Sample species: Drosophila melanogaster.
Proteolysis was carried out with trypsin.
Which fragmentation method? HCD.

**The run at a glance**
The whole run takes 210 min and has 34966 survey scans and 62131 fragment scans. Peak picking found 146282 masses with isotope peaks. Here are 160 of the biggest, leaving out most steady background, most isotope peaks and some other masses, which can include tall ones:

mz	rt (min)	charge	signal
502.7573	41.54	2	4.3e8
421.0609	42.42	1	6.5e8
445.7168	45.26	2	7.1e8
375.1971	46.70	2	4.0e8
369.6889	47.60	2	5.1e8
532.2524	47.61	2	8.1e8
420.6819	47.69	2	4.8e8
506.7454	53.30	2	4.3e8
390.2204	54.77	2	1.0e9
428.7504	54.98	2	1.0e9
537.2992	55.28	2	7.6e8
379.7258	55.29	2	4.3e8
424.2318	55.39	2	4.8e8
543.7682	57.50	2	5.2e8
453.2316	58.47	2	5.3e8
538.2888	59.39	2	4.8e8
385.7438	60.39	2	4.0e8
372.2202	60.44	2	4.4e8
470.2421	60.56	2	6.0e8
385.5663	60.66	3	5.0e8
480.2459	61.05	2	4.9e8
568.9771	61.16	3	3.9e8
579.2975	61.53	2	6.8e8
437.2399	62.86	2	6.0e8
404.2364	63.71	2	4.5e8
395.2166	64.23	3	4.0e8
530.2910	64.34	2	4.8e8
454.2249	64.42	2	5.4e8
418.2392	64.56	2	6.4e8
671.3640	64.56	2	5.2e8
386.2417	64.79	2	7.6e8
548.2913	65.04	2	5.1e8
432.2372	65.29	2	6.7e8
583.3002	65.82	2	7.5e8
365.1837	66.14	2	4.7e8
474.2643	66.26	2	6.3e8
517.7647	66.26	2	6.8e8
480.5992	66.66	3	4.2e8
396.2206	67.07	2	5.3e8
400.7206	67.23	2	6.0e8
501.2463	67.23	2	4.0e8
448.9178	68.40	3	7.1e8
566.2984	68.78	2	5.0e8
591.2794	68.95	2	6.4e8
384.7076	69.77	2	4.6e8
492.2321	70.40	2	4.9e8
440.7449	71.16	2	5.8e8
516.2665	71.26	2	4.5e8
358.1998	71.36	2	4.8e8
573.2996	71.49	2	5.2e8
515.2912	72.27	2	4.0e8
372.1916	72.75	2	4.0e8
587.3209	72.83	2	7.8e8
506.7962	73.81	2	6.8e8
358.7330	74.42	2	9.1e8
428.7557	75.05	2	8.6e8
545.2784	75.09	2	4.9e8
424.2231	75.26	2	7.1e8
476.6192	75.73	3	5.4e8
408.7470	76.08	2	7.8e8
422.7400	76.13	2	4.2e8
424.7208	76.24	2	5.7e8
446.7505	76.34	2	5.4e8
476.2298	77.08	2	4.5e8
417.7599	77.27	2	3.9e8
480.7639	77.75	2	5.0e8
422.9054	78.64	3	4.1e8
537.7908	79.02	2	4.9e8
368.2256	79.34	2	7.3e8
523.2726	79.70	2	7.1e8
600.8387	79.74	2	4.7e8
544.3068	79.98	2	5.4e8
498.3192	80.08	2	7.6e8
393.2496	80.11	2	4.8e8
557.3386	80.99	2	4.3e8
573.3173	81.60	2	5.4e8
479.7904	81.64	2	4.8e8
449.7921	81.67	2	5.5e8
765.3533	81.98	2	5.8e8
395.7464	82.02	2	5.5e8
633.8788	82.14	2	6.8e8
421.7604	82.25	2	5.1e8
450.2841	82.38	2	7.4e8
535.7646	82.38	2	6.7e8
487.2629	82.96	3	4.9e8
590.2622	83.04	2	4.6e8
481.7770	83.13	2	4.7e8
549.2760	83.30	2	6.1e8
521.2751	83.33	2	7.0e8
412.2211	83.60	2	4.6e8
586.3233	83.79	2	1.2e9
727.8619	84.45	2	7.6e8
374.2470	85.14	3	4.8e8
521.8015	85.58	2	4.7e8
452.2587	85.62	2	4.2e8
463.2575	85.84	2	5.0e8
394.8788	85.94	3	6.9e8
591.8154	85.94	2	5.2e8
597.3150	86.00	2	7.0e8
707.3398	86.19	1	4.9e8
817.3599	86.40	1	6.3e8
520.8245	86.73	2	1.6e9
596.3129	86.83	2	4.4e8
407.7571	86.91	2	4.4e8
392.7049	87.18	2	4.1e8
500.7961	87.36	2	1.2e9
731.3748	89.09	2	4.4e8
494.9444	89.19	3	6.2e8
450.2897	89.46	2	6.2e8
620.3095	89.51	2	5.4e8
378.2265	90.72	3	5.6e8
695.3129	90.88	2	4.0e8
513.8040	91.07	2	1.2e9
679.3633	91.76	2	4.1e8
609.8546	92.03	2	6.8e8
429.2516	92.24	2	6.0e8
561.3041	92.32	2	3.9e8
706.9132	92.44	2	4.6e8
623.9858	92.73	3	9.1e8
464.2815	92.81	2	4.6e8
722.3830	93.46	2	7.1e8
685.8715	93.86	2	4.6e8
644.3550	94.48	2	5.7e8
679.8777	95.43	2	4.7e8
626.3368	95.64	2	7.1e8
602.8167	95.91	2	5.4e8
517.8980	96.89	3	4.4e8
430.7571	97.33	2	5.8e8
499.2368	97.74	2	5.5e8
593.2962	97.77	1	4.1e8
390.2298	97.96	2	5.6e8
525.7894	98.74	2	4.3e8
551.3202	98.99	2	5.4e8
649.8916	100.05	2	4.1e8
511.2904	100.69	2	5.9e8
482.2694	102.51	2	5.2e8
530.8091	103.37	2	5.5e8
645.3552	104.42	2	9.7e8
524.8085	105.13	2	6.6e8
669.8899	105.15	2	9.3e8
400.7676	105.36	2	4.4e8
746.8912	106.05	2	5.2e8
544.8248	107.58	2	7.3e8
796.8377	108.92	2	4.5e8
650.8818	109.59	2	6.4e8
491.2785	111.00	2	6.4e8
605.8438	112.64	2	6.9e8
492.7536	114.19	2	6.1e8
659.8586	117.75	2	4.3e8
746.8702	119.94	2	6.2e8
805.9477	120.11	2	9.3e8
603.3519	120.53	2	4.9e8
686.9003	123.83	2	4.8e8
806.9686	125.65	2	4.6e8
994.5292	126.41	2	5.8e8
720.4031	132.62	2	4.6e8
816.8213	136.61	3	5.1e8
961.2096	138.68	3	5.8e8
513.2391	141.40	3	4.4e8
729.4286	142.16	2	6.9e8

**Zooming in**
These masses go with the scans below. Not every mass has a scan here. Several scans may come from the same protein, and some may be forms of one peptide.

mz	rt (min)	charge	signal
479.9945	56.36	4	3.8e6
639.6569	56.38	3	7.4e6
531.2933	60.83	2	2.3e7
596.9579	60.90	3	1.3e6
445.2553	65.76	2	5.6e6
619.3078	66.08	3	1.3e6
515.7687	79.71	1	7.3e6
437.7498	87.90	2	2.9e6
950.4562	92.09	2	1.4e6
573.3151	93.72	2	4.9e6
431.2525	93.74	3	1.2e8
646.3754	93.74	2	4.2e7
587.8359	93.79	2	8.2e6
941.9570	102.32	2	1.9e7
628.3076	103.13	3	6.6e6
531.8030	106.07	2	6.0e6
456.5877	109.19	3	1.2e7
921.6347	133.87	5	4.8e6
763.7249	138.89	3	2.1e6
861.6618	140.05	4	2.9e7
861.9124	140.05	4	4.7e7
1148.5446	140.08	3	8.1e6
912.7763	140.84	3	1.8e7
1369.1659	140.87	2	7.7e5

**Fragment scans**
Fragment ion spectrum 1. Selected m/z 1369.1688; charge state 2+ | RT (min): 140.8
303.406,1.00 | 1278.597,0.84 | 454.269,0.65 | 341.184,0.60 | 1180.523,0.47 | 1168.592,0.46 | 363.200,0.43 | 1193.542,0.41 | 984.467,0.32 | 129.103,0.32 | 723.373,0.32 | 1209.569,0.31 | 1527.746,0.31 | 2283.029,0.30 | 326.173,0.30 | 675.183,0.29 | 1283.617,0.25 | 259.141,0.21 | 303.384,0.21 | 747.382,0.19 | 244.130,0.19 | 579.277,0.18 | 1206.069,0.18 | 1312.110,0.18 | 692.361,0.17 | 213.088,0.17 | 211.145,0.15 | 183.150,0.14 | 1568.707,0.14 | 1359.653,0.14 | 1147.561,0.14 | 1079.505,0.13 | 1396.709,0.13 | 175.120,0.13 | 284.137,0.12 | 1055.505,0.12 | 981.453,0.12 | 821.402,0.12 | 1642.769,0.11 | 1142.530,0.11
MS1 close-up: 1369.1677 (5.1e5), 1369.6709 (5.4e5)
Candidate: LPDKPGDEELDMLDLAYELTDTSR picked at isotope +1 (highly likely)
Source protein: Adrenodoxin-like protein 2, mitochondrial (Fdx2, Q8SZA8)
Annotation:
y1 175.120
a2 183.150
b2 211.145
int PD 213.088
int DK 244.130
b3 326.173
int PDK 341.184
y3 363.200
b4 454.269
y5 579.277
y6 692.361
b7 723.373
y7 821.402
b9 981.453
y8 984.467
y9 1055.505
y10 1168.592
y21++ 1206.069
b11 1209.569
y11 1283.617
y23++ 1312.110
precursor-H2O++ 1359.653
y12 1396.709
y13 1527.746
b14 1568.707
y14 1642.769
y20 2283.029

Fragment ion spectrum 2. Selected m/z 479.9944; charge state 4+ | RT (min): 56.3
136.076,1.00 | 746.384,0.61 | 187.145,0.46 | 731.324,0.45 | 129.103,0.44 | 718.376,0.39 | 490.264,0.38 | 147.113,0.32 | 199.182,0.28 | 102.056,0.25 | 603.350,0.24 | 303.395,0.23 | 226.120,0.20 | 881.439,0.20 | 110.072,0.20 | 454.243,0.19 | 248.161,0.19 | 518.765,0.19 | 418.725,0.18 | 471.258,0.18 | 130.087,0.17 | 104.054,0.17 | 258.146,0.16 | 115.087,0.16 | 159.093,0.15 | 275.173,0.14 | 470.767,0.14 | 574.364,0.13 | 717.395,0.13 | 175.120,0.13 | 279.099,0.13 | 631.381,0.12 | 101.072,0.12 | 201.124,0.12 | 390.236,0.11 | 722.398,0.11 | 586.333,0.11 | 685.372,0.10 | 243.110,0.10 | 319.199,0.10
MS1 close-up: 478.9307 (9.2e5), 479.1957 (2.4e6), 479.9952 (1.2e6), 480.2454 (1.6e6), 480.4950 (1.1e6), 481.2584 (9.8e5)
Candidate: KRPQPDNAEYDINQTK (almost certain)
Source protein: HL04814p (slf, Q8SZK9)
Annotation:
imm(Q) 101.072
imm(E) 102.056
y1-H2O 129.103
y1-NH3 130.087
imm(Y) 136.076
y1 147.113
y2 248.161
b7++ 418.725
b8++ 454.243
y4 490.264
b9++ 518.765
y5 603.350
y6 718.376
b6 722.398
y7 881.439

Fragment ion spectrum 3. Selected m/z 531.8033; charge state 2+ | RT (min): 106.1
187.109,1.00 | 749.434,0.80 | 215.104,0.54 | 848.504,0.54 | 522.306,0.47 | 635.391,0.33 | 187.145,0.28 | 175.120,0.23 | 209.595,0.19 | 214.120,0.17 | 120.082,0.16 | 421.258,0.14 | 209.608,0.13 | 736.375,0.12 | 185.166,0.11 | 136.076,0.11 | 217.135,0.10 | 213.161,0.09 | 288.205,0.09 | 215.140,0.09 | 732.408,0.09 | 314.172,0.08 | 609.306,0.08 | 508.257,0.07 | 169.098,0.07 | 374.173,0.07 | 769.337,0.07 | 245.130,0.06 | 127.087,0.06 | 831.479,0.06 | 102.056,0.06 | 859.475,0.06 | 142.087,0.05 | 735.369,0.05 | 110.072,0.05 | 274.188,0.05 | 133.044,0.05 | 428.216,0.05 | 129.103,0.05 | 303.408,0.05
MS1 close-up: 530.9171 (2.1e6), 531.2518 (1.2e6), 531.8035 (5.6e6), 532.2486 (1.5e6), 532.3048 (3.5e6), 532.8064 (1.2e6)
Candidate: DVVNITFVR (almost certain)
Source protein: Adrenodoxin-like protein 2, mitochondrial (Fdx2, Q8SZA8)
Annotation:
imm(F) 120.082
y1 175.120
a2 187.109
int IT-CO 187.145
int VN 214.120
b2 215.104
int IT 215.140
y2 274.188
b3 314.172
y3 421.258
b4 428.216
y4 522.306
y5 635.391
y6-NH3 732.408
y6 749.434
y7-NH3 831.479
y7 848.504

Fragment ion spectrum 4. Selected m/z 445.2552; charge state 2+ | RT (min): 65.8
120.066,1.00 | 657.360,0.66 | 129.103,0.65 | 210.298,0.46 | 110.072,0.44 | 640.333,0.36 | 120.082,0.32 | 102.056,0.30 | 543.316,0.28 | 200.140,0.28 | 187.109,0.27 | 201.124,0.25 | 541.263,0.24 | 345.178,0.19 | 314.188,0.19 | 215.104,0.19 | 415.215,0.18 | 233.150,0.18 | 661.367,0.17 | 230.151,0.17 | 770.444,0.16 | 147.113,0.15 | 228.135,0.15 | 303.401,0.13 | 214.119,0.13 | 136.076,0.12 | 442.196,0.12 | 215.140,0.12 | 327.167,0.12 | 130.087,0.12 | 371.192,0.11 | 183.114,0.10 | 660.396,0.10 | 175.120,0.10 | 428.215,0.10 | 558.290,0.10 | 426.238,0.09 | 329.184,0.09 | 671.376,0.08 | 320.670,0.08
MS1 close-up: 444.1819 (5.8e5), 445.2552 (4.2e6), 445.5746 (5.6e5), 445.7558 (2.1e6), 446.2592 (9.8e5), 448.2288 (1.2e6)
Candidate: TKDVVNIT (almost certain)
Source protein: Adrenodoxin-like protein 2, mitochondrial (Fdx2, Q8SZA8)
Annotation:
y1-H2O 102.056
y1 120.066
int DV-CO 187.109
int NI-CO 200.140
int VN 214.119
int DV 215.104
y2-H2O 215.140
int NI 228.135
b2 230.151
y2 233.150
b6-NH3++ 320.670
b3-H2O 327.167
b6++ 329.184
b3 345.178
b4-H2O 426.238
int DVVN 428.215
b5 543.316
b6-NH3 640.333
b6 657.360
b7 770.444

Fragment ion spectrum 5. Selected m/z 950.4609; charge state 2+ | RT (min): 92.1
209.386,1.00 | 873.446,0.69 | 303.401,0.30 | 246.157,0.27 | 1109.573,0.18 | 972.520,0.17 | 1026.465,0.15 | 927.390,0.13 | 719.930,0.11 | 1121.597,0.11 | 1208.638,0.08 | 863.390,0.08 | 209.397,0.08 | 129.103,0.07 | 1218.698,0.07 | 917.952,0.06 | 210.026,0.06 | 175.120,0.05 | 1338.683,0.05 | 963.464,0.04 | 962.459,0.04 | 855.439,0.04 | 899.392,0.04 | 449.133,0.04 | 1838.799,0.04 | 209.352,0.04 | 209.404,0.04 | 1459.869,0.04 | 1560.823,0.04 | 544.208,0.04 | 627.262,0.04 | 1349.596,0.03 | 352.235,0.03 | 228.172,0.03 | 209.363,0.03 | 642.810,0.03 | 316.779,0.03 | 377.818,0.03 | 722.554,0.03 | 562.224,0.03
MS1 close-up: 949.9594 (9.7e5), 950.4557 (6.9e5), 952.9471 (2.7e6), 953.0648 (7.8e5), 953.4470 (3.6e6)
Candidate: DM[+15.9949]EGLEVHVPSTINDAR picked at isotope +1 (almost certain)
Source protein: Adrenodoxin-like protein 2, mitochondrial (Fdx2, Q8SZA8)
Annotation:
y1 175.120
y2 246.157
b4 449.133
b5-H2O 544.208
b5 562.224
b6-CH4SO 627.262
y8-H2O 855.439
b8-CH4SO 863.390
y8 873.446
a8 899.392
precursor-CH4SO++ 917.952
b8 927.390
b9-CH4SO 962.459
b9-CH4SO isotope 963.464
y9 972.520
b9 1026.465
y10 1109.573
y11 1208.638

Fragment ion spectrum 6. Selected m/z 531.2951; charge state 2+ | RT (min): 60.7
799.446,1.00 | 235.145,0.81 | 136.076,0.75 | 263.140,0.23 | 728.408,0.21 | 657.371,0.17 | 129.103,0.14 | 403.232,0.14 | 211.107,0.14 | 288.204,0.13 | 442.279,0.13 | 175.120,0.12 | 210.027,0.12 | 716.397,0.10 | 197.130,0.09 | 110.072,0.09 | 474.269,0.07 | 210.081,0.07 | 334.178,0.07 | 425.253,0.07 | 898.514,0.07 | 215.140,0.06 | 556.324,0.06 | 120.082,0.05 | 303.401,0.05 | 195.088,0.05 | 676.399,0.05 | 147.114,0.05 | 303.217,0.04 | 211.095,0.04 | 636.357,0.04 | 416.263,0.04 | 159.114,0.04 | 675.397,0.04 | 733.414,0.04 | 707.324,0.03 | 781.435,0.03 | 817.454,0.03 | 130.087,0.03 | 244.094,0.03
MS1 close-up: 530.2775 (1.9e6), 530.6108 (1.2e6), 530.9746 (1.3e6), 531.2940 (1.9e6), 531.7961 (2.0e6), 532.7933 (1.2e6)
Candidate: YVAATNPGIR (almost certain)
Source protein: HL04814p (slf, Q8SZK9)
Annotation:
imm(Y) 136.076
y1 175.120
a2 235.145
b2 263.140
y2 288.204
b3 334.178
y4-NH3 425.253
y4 442.279
y5 556.324
y6 657.371
y7 728.408
y8-H2O 781.435
y8 799.446
y9 898.514

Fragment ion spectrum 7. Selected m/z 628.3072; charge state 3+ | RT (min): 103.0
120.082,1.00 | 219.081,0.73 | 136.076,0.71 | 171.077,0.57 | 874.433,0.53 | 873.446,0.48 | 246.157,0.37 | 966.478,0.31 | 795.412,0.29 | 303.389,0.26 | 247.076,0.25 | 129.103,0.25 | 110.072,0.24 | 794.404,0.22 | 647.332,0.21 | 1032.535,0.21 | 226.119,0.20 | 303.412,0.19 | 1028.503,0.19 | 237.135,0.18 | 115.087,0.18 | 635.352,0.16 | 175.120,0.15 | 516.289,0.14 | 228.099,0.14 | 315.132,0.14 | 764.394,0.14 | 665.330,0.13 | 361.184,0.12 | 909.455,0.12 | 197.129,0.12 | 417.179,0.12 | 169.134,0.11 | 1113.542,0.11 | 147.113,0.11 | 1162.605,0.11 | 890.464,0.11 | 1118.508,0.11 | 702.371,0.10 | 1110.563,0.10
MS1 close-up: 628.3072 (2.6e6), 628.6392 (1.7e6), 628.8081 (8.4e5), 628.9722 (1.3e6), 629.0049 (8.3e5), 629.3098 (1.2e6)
Candidate: DMEGLEVHVPSTINDAR (highly likely)
Source protein: Adrenodoxin-like protein 2, mitochondrial (Fdx2, Q8SZA8)
Annotation:
imm(H) 110.072
y1 175.120
a2 219.081
y2 246.157
b2 247.076
y3 361.184
y8 873.446

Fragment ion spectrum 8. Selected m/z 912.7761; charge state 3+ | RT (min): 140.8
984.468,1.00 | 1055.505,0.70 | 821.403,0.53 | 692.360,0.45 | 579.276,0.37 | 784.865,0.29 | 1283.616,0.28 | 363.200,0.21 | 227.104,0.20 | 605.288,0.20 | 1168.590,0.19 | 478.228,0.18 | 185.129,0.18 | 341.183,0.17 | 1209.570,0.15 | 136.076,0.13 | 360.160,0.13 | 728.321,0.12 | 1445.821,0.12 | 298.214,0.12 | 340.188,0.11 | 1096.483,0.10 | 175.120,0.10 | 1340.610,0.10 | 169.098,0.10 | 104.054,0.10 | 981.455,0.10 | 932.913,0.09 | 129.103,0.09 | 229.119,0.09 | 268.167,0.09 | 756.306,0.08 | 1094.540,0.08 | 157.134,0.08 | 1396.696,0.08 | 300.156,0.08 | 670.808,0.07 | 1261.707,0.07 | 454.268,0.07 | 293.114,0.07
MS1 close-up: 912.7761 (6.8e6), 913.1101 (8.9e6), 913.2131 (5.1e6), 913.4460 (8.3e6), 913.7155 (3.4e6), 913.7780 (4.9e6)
Candidate: LPDKPGDEELDMLDLAYELTDTSR (almost certain)
Source protein: Adrenodoxin-like protein 2, mitochondrial (Fdx2, Q8SZA8)
Annotation:
imm(M) 104.054
imm(Y) 136.076
int LA-CO 157.134
y1 175.120
int LA 185.129
int LD 229.119
int YE 293.114
int DLA 300.156
int PDK 341.183
int LDM 360.160
y3 363.200
b4 454.268
y4 478.228
y5 579.276
b11++ 605.288
b12++ 670.808
y6 692.360
b14++ 784.865
y7 821.403
b9 981.455
y8 984.468
y9 1055.505
b10 1094.540
y10 1168.590
b11 1209.570
y11 1283.616
b12 1340.610
y12 1396.696

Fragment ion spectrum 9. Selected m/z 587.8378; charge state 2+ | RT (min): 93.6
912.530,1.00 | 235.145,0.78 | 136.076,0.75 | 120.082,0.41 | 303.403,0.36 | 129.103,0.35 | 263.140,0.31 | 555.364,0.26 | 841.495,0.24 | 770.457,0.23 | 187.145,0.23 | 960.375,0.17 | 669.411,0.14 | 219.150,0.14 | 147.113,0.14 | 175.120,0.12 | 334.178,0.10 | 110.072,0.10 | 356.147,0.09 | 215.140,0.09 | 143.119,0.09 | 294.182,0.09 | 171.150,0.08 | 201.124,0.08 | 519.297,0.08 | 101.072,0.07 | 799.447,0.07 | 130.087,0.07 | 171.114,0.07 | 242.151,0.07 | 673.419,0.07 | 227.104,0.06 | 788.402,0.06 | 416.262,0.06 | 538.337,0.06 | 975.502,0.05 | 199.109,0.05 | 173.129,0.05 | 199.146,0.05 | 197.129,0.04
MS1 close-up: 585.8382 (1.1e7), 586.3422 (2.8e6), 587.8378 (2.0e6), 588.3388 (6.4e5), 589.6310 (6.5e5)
Against scan 6, this peptide measures about 113.09 Da heavier. Recurring here: that scan's b2 and b3. Moved by the same mass: scan 6's y4 to 555.364 (y5 here), y5 to 669.411 (y6 here), y6 to 770.457 (y7 here), y7 to 841.495 (y8 here), y8 to 912.530 (y9 here).
Candidate: YVAATNPGIRL (almost certain)
Source protein: HL04814p (slf, Q8SZK9)
Annotation:
imm(Y) 136.076
int VA-CO 143.119
int VA 171.114
a2 235.145
int VAA 242.151
b2 263.140
b3 334.178
y5-NH3 538.337
y5 555.364
y6 669.411
y7 770.457
y8 841.495
y9 912.530

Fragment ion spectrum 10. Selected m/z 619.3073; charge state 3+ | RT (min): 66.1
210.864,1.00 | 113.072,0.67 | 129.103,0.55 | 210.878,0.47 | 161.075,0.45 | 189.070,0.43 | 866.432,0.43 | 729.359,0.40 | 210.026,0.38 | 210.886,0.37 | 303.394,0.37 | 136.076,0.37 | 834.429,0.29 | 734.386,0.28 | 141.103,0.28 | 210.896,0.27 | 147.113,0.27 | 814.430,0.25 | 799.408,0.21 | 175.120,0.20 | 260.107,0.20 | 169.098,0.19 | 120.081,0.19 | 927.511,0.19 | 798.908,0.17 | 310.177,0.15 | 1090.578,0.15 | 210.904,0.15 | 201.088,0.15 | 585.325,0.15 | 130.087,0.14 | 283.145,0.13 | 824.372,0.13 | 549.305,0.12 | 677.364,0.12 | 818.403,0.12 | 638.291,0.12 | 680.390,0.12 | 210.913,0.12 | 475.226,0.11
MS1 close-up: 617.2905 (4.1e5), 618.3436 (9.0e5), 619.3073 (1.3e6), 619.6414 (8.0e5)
Candidate: GMAENNAAFNRPAHLSR (highly likely)
Source protein: Arginine-hydroxylase NDUFAF5, mitochondrial (Dmel\CG8067, Q7K1S1)
Annotation:
imm(F) 120.081
a2 161.075
y1 175.120
b2 189.070
b3 260.107
y9++ 549.305
y12++ 677.364
y6 680.390
y13++ 734.386
y14++ 798.908
y14++ isotope 799.408
y15++ 834.429

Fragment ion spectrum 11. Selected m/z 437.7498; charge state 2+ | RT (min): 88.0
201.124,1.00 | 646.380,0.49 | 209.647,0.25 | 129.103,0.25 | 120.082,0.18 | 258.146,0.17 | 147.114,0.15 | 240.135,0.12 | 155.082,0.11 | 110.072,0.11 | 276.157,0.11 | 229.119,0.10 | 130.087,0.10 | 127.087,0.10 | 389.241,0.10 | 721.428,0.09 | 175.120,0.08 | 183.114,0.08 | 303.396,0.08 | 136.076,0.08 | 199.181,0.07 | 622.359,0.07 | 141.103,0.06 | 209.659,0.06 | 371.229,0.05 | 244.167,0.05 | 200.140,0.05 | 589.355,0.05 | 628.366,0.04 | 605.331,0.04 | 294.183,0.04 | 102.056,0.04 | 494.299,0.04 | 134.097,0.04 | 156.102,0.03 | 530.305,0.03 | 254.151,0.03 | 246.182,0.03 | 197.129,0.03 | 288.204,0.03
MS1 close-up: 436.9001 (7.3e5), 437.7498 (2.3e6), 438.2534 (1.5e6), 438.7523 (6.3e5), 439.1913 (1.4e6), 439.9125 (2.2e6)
Candidate: DLGSIIEK (almost certain)
Source protein: Arginine-hydroxylase NDUFAF5, mitochondrial (Dmel\CG8067, Q7K1S1)
Annotation:
imm(E) 102.056
y1-H2O 129.103
y1-NH3 130.087
y1 147.114
a2 201.124
b2 229.119
a3 258.146
y2 276.157
y3-H2O 371.229
y3 389.241
y5 589.355
y6-H2O 628.366
y6 646.380

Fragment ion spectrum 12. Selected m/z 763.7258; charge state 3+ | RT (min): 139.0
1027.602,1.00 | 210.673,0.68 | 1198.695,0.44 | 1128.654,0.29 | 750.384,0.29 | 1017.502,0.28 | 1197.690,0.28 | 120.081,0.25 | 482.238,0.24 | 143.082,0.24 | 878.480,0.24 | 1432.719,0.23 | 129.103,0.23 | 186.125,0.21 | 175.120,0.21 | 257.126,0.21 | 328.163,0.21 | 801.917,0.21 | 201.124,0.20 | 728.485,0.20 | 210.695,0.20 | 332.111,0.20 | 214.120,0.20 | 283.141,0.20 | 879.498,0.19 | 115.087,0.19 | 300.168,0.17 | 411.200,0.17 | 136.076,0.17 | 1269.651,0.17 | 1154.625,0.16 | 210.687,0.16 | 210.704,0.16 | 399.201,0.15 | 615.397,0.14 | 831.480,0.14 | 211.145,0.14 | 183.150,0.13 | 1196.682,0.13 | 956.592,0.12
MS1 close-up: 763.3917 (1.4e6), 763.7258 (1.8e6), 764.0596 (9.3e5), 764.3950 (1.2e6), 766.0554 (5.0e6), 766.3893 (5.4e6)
Candidate: AALSEDVGLYDYLKEEIGFR picked at isotope +1 (highly likely)
Source protein: Arginine-hydroxylase NDUFAF5, mitochondrial (Dmel\CG8067, Q7K1S1)
Annotation:
a2 115.087
imm(F) 120.081
imm(Y) 136.076
b2 143.082
y1 175.120
int SED 332.111
y6 750.384
y13++ 801.917
y7 878.480
y9 1154.625
y10 1269.651
y11 1432.719

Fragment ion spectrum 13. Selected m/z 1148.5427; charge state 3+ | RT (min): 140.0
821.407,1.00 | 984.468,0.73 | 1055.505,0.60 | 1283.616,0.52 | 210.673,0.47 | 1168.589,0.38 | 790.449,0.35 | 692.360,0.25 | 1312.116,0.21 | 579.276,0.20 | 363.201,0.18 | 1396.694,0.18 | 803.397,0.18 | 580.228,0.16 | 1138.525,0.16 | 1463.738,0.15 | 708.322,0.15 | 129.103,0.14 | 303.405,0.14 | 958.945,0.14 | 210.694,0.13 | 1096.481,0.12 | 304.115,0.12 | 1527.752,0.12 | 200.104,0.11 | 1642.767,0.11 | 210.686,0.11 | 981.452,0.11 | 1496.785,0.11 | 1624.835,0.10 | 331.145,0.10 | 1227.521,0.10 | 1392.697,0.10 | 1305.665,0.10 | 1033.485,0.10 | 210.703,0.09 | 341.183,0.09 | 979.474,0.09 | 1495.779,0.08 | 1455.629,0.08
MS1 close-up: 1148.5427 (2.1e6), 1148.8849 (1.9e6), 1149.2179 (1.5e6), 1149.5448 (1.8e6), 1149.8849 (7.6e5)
Relative to scan 8, the neutral mass is about 707.30 Da heavier. Shared peaks include scan 8's y3, y5, y6, y8, y9, y10, y11 and y12. Shifted by that mass, divided by the ion's charge: that scan's b11++ to 958.945 (b17++ here), b14++ to 1138.525 (b20++ here).
Candidate: TSDFEKLPDKPGDEELDMLDLAYELTDTSR (almost certain)
Source protein: Adrenodoxin-like protein 2, mitochondrial (Fdx2, Q8SZA8)
Annotation:
b3 304.115
int PDK 341.183
y3 363.201
y5 579.276
b5 580.228
y6 692.360
b6 708.322
b7-H2O 803.397
b7 821.407
b17++ 958.945
y8 984.468
b9 1033.485
y9 1055.505
b20++ 1138.525
y10 1168.589
y11 1283.616
b23++ 1312.116
y12 1396.694
y13 1527.752
y14 1642.767

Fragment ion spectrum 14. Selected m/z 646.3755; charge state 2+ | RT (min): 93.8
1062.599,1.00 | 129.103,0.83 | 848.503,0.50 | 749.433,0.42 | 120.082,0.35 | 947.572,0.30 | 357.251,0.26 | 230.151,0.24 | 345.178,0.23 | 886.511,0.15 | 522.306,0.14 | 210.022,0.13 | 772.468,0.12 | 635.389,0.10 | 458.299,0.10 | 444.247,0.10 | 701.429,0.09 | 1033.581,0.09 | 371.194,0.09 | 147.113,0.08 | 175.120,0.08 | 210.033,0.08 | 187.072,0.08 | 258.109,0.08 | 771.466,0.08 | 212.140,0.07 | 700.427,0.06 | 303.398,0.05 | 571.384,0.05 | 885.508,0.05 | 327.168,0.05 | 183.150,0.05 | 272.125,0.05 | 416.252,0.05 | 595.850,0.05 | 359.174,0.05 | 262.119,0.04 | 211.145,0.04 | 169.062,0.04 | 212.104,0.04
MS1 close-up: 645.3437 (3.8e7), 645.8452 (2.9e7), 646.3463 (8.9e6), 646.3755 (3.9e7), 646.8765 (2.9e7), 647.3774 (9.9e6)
Compared with scan 3, the neutral mass is about 229.14 Da heavier. The peaks in common include scan 3's y1, y4, y5, y6 and y7. Moved by the same mass: that scan's b2 to 444.247 (b4 here).
Candidate: TKDVVNITFVR (almost certain)
Source protein: Adrenodoxin-like protein 2, mitochondrial (Fdx2, Q8SZA8)
Annotation:
imm(F) 120.082
y1 175.120
b2-H2O 212.140
b2 230.151
b3-H2O 327.168
b3 345.178
a4 416.252
b4 444.247
y4 522.306
y10++ 595.850
y5 635.389
y6 749.433
y7 848.503
y8 947.572
y9 1062.599
Probably mixed in: EGAFNAEITPIK (2+), giving y1 147.113, b2 187.072, b3 258.109, y3 357.251, y4 458.299, y5 571.384, y6 700.427, y7 771.466, y8 885.508

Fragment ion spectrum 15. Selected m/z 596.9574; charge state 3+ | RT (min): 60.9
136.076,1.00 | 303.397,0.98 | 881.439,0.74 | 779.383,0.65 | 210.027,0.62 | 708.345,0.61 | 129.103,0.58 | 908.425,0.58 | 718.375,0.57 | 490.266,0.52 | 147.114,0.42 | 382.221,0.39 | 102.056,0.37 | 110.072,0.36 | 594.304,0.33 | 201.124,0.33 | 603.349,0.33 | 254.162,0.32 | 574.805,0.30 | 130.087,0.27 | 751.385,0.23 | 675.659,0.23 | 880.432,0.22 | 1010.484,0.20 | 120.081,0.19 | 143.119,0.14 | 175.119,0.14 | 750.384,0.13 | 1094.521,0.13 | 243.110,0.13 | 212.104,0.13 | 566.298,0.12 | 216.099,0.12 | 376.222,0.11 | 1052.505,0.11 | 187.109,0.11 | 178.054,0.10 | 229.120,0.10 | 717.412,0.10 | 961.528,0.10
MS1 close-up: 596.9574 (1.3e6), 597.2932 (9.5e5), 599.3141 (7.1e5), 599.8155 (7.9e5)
Compared with scan 2, this peptide measures about 128.10 Da lighter. Recurring here: that scan's y1, y4, y5, y6 and y7. Moved by the same mass: scan 2's b6 to 594.304 (b5 here).
Candidate: RPQPDNAEYDINQTK (almost certain)
Source protein: HL04814p (slf, Q8SZK9)
Annotation:
imm(E) 102.056
y1-H2O 129.103
y1-NH3 130.087
imm(Y) 136.076
y1 147.114
int DI-CO 201.124
int DI 229.120
int NQ 243.110
b2 254.162
y3 376.222
b3 382.221
y4 490.266
b5 594.304
y5 603.349
b6 708.345
y6 718.375
a7 751.385
b7 779.383
a8 880.432
y7 881.439
b8 908.425
y8 1010.484

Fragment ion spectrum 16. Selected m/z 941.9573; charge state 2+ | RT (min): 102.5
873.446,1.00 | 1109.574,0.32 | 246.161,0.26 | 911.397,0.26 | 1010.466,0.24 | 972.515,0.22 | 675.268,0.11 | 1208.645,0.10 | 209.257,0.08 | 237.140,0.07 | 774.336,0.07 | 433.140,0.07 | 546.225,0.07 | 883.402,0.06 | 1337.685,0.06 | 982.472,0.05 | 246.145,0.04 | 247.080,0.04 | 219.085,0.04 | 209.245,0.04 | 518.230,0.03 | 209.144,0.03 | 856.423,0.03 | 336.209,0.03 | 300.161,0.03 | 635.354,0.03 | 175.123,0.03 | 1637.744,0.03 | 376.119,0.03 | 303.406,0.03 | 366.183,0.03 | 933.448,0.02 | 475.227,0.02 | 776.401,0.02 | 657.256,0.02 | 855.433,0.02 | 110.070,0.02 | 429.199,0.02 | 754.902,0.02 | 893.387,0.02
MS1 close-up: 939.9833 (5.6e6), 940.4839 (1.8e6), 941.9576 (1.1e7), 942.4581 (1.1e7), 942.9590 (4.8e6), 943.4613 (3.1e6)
Candidate: DMEGLEVHVPSTINDAR (almost certain)
Source protein: Adrenodoxin-like protein 2, mitochondrial (Fdx2, Q8SZA8)
Annotation:
imm(H) 110.070
b3 376.119
int EGLE 429.199
b4 433.140
y4 475.227
a5 518.230
b5 546.225
b6-H2O 657.256
b6 675.268
b7 774.336
y8-H2O 855.433
y8-NH3 856.423
y8 873.446
a8 883.402
b8-H2O 893.387
b8 911.397
precursor-NH3++ 933.448
y9 972.515
a9 982.472
b9 1010.466
y10 1109.574
y11 1208.645
y12 1337.685
b15 1637.744

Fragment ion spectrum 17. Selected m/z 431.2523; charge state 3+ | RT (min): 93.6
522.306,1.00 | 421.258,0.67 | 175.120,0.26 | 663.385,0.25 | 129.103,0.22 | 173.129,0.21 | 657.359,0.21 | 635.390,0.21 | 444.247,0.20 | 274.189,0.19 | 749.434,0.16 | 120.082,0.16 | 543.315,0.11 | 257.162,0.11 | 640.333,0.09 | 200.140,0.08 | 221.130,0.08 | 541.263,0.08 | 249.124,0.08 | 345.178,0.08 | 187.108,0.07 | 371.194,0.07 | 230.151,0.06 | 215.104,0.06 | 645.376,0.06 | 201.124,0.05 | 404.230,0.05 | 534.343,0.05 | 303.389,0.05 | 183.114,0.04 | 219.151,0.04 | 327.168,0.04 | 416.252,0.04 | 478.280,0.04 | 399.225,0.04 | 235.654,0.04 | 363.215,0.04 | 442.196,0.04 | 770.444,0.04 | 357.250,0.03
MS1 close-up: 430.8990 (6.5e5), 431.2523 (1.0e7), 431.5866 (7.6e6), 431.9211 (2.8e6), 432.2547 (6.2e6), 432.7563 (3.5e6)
The same neutral mass as scan 14, at another charge and at about the same time. The peaks in common include that scan's b2, b3, b4, y1, y4, y5 and y6.
Candidate: TKDVVNITFVR (almost certain)
Source protein: Adrenodoxin-like protein 2, mitochondrial (Fdx2, Q8SZA8)
Annotation:
imm(F) 120.082
y1 175.120
int DV-CO 187.108
int DV 215.104
int TF-CO 221.130
b2 230.151
int TF 249.124
y2-NH3 257.162
y2 274.189
b3-H2O 327.168
b3 345.178
y3-NH3 404.230
a4 416.252
y3 421.258
b4 444.247
y4 522.306
b5 543.315
y5 635.390
b6-NH3 640.333
b6 657.359
y6 749.434
b7 770.444

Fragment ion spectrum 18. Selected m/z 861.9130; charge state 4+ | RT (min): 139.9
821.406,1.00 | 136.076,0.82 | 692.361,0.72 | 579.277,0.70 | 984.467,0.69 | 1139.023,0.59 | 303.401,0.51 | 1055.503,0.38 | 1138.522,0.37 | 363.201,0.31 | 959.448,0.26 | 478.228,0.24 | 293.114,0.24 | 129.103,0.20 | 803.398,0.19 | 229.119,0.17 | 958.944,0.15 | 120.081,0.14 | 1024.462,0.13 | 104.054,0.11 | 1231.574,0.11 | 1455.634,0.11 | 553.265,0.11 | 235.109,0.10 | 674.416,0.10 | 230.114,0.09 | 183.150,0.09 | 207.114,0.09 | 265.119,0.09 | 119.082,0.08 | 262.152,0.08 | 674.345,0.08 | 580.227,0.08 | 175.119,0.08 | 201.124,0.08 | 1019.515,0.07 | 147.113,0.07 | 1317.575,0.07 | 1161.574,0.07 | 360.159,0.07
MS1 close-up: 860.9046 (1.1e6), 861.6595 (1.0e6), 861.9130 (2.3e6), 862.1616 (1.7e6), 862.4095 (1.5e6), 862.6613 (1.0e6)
Candidate: TSDFEKLPDKPGDEELDMLDLAYELTDTSR picked at isotope +1 (highly likely)
Source protein: Adrenodoxin-like protein 2, mitochondrial (Fdx2, Q8SZA8)
Annotation:
imm(M) 104.054
imm(F) 120.081
imm(Y) 136.076
y1 175.119
int LD-CO 201.124
int AY-CO 207.114
int LD 229.119
int AY 235.109
y2 262.152
int YE-CO 265.119
int YE 293.114
int LDM 360.159
y3 363.201
y4 478.228
y5 579.277
b5 580.227
y6-H2O 674.345
y6 692.361
b7-H2O 803.398
b7 821.406
b17++ 958.944
b17++ isotope 959.448
y8 984.467
b18++ 1024.462
y9 1055.503
b20++ 1138.522
b20++ isotope 1139.023
b10 1161.574

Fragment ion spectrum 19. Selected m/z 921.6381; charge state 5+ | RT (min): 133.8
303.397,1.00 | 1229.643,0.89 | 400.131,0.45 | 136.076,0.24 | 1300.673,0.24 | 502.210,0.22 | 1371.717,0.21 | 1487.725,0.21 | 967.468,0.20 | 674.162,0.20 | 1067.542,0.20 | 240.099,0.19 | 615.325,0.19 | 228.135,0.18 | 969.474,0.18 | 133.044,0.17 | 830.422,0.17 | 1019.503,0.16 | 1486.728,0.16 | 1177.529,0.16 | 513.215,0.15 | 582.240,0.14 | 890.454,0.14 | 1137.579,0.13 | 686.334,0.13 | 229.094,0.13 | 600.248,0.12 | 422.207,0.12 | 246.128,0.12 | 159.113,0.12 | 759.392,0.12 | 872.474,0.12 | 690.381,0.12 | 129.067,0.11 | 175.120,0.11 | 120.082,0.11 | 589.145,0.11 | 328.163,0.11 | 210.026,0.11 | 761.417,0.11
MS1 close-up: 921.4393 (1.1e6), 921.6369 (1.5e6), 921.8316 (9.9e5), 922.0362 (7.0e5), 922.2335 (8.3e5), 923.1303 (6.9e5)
Candidate: EQC[+57.0215]LSVLNNVYNDGIAWHDVAC[+57.0215]YHEKPVIC[+57.0215]EDNEELLR picked at isotope +2 (about even)
Source protein: HL04814p (slf, Q8SZK9), if the peptide is right
Annotation:
imm(C(cam)) 133.044
imm(Y) 136.076
y1 175.120
b2-H2O 240.099
int NNV 328.163
b3-H2O 400.131
b4-H2O 513.215
b5-H2O 600.248
y11-H2O++ 686.334
b7 830.422
y9 1177.529
y12 1486.728
y12 isotope 1487.725

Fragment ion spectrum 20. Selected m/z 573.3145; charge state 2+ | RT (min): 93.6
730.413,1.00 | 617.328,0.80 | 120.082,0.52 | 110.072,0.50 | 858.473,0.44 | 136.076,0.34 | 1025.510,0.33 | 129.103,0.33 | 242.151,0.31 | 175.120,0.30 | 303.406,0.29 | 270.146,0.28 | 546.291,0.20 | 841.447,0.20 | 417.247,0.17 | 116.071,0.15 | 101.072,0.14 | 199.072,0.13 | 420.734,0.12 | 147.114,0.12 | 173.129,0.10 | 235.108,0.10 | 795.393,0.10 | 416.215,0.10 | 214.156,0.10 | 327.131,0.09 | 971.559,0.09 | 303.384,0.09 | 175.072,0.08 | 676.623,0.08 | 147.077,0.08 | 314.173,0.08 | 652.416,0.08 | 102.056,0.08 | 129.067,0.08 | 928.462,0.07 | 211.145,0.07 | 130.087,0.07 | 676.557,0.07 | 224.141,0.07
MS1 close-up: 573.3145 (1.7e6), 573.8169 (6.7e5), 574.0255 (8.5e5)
Candidate: SSLQLAELER (almost certain)
Source protein: Arginine-hydroxylase NDUFAF5, mitochondrial (Dmel\CG8067, Q7K1S1)
Annotation:
imm(Q) 101.072
imm(E) 102.056
a2 147.077
b2 175.072
y1 175.120
int LQ-CO 214.156
int LQ 242.151
b3-H2O 270.146
int LAE 314.173
b4 416.215
y3 417.247
y7-H2O++ 420.734
y4 546.291
y5 617.328
y6 730.413
y7-NH3 841.447
y7 858.473
y8 971.559

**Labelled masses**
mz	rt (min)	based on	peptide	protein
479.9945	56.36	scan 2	KRPQPDNAEYDINQTK	slf
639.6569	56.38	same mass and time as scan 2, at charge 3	KRPQPDNAEYDINQTK	slf
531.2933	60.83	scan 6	YVAATNPGIR	slf
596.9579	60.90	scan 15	RPQPDNAEYDINQTK	slf
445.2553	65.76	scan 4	TKDVVNIT	Fdx2
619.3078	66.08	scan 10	GMAENNAAFNRPAHLSR	Arginine-hydroxylase NDUFAF5, mitochondrial (Q7K1S1)
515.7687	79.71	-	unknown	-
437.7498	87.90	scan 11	DLGSIIEK	Arginine-hydroxylase NDUFAF5, mitochondrial (Q7K1S1)
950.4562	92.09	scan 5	DM[+15.9949]EGLEVHVPSTINDAR picked at isotope +1	Fdx2
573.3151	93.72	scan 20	SSLQLAELER	Arginine-hydroxylase NDUFAF5, mitochondrial (Q7K1S1)
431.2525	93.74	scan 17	TKDVVNITFVR	Fdx2
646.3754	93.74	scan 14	TKDVVNITFVR	Fdx2
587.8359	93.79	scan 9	YVAATNPGIRL	slf
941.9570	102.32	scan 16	DMEGLEVHVPSTINDAR	Fdx2
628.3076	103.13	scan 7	DMEGLEVHVPSTINDAR	Fdx2
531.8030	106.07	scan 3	DVVNITFVR	Fdx2
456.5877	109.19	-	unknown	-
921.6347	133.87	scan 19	EQC[+57.0215]LSVLNNVYNDGIAWHDVAC[+57.0215]YHEKPVIC[+57.0215]EDNEELLR picked at isotope +2 (uncertain)	slf, if the peptide is right
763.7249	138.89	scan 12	AALSEDVGLYDYLKEEIGFR picked at isotope +1	Arginine-hydroxylase NDUFAF5, mitochondrial (Q7K1S1)
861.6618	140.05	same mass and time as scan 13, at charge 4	TSDFEKLPDKPGDEELDMLDLAYELTDTSR	Fdx2
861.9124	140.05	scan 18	TSDFEKLPDKPGDEELDMLDLAYELTDTSR picked at isotope +1	Fdx2
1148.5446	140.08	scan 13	TSDFEKLPDKPGDEELDMLDLAYELTDTSR	Fdx2
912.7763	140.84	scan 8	LPDKPGDEELDMLDLAYELTDTSR	Fdx2
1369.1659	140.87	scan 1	LPDKPGDEELDMLDLAYELTDTSR picked at isotope +1	Fdx2

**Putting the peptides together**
- Scans 1, 3, 4, 5, 7, 8, 13, 14, 16, 17 and 18: 6 peptides of Adrenodoxin-like protein 2, mitochondrial (Fdx2, Q8SZA8). These scans cover residues 37-47, 95-124 and 134-150 of its 152 residues.
- Scans 2, 6, 9 and 15: 4 peptides of HL04814p (slf, Q8SZK9). These scans cover residues 167-182 and 221-231 of its 231 residues. Scan 19 may belong here too.
- Scans 10, 11, 12 and 20: 4 peptides of Arginine-hydroxylase NDUFAF5, mitochondrial (Dmel\CG8067, Q7K1S1). These scans cover residues 43-62, 184-193, 245-261 and 316-323 of its 333 residues.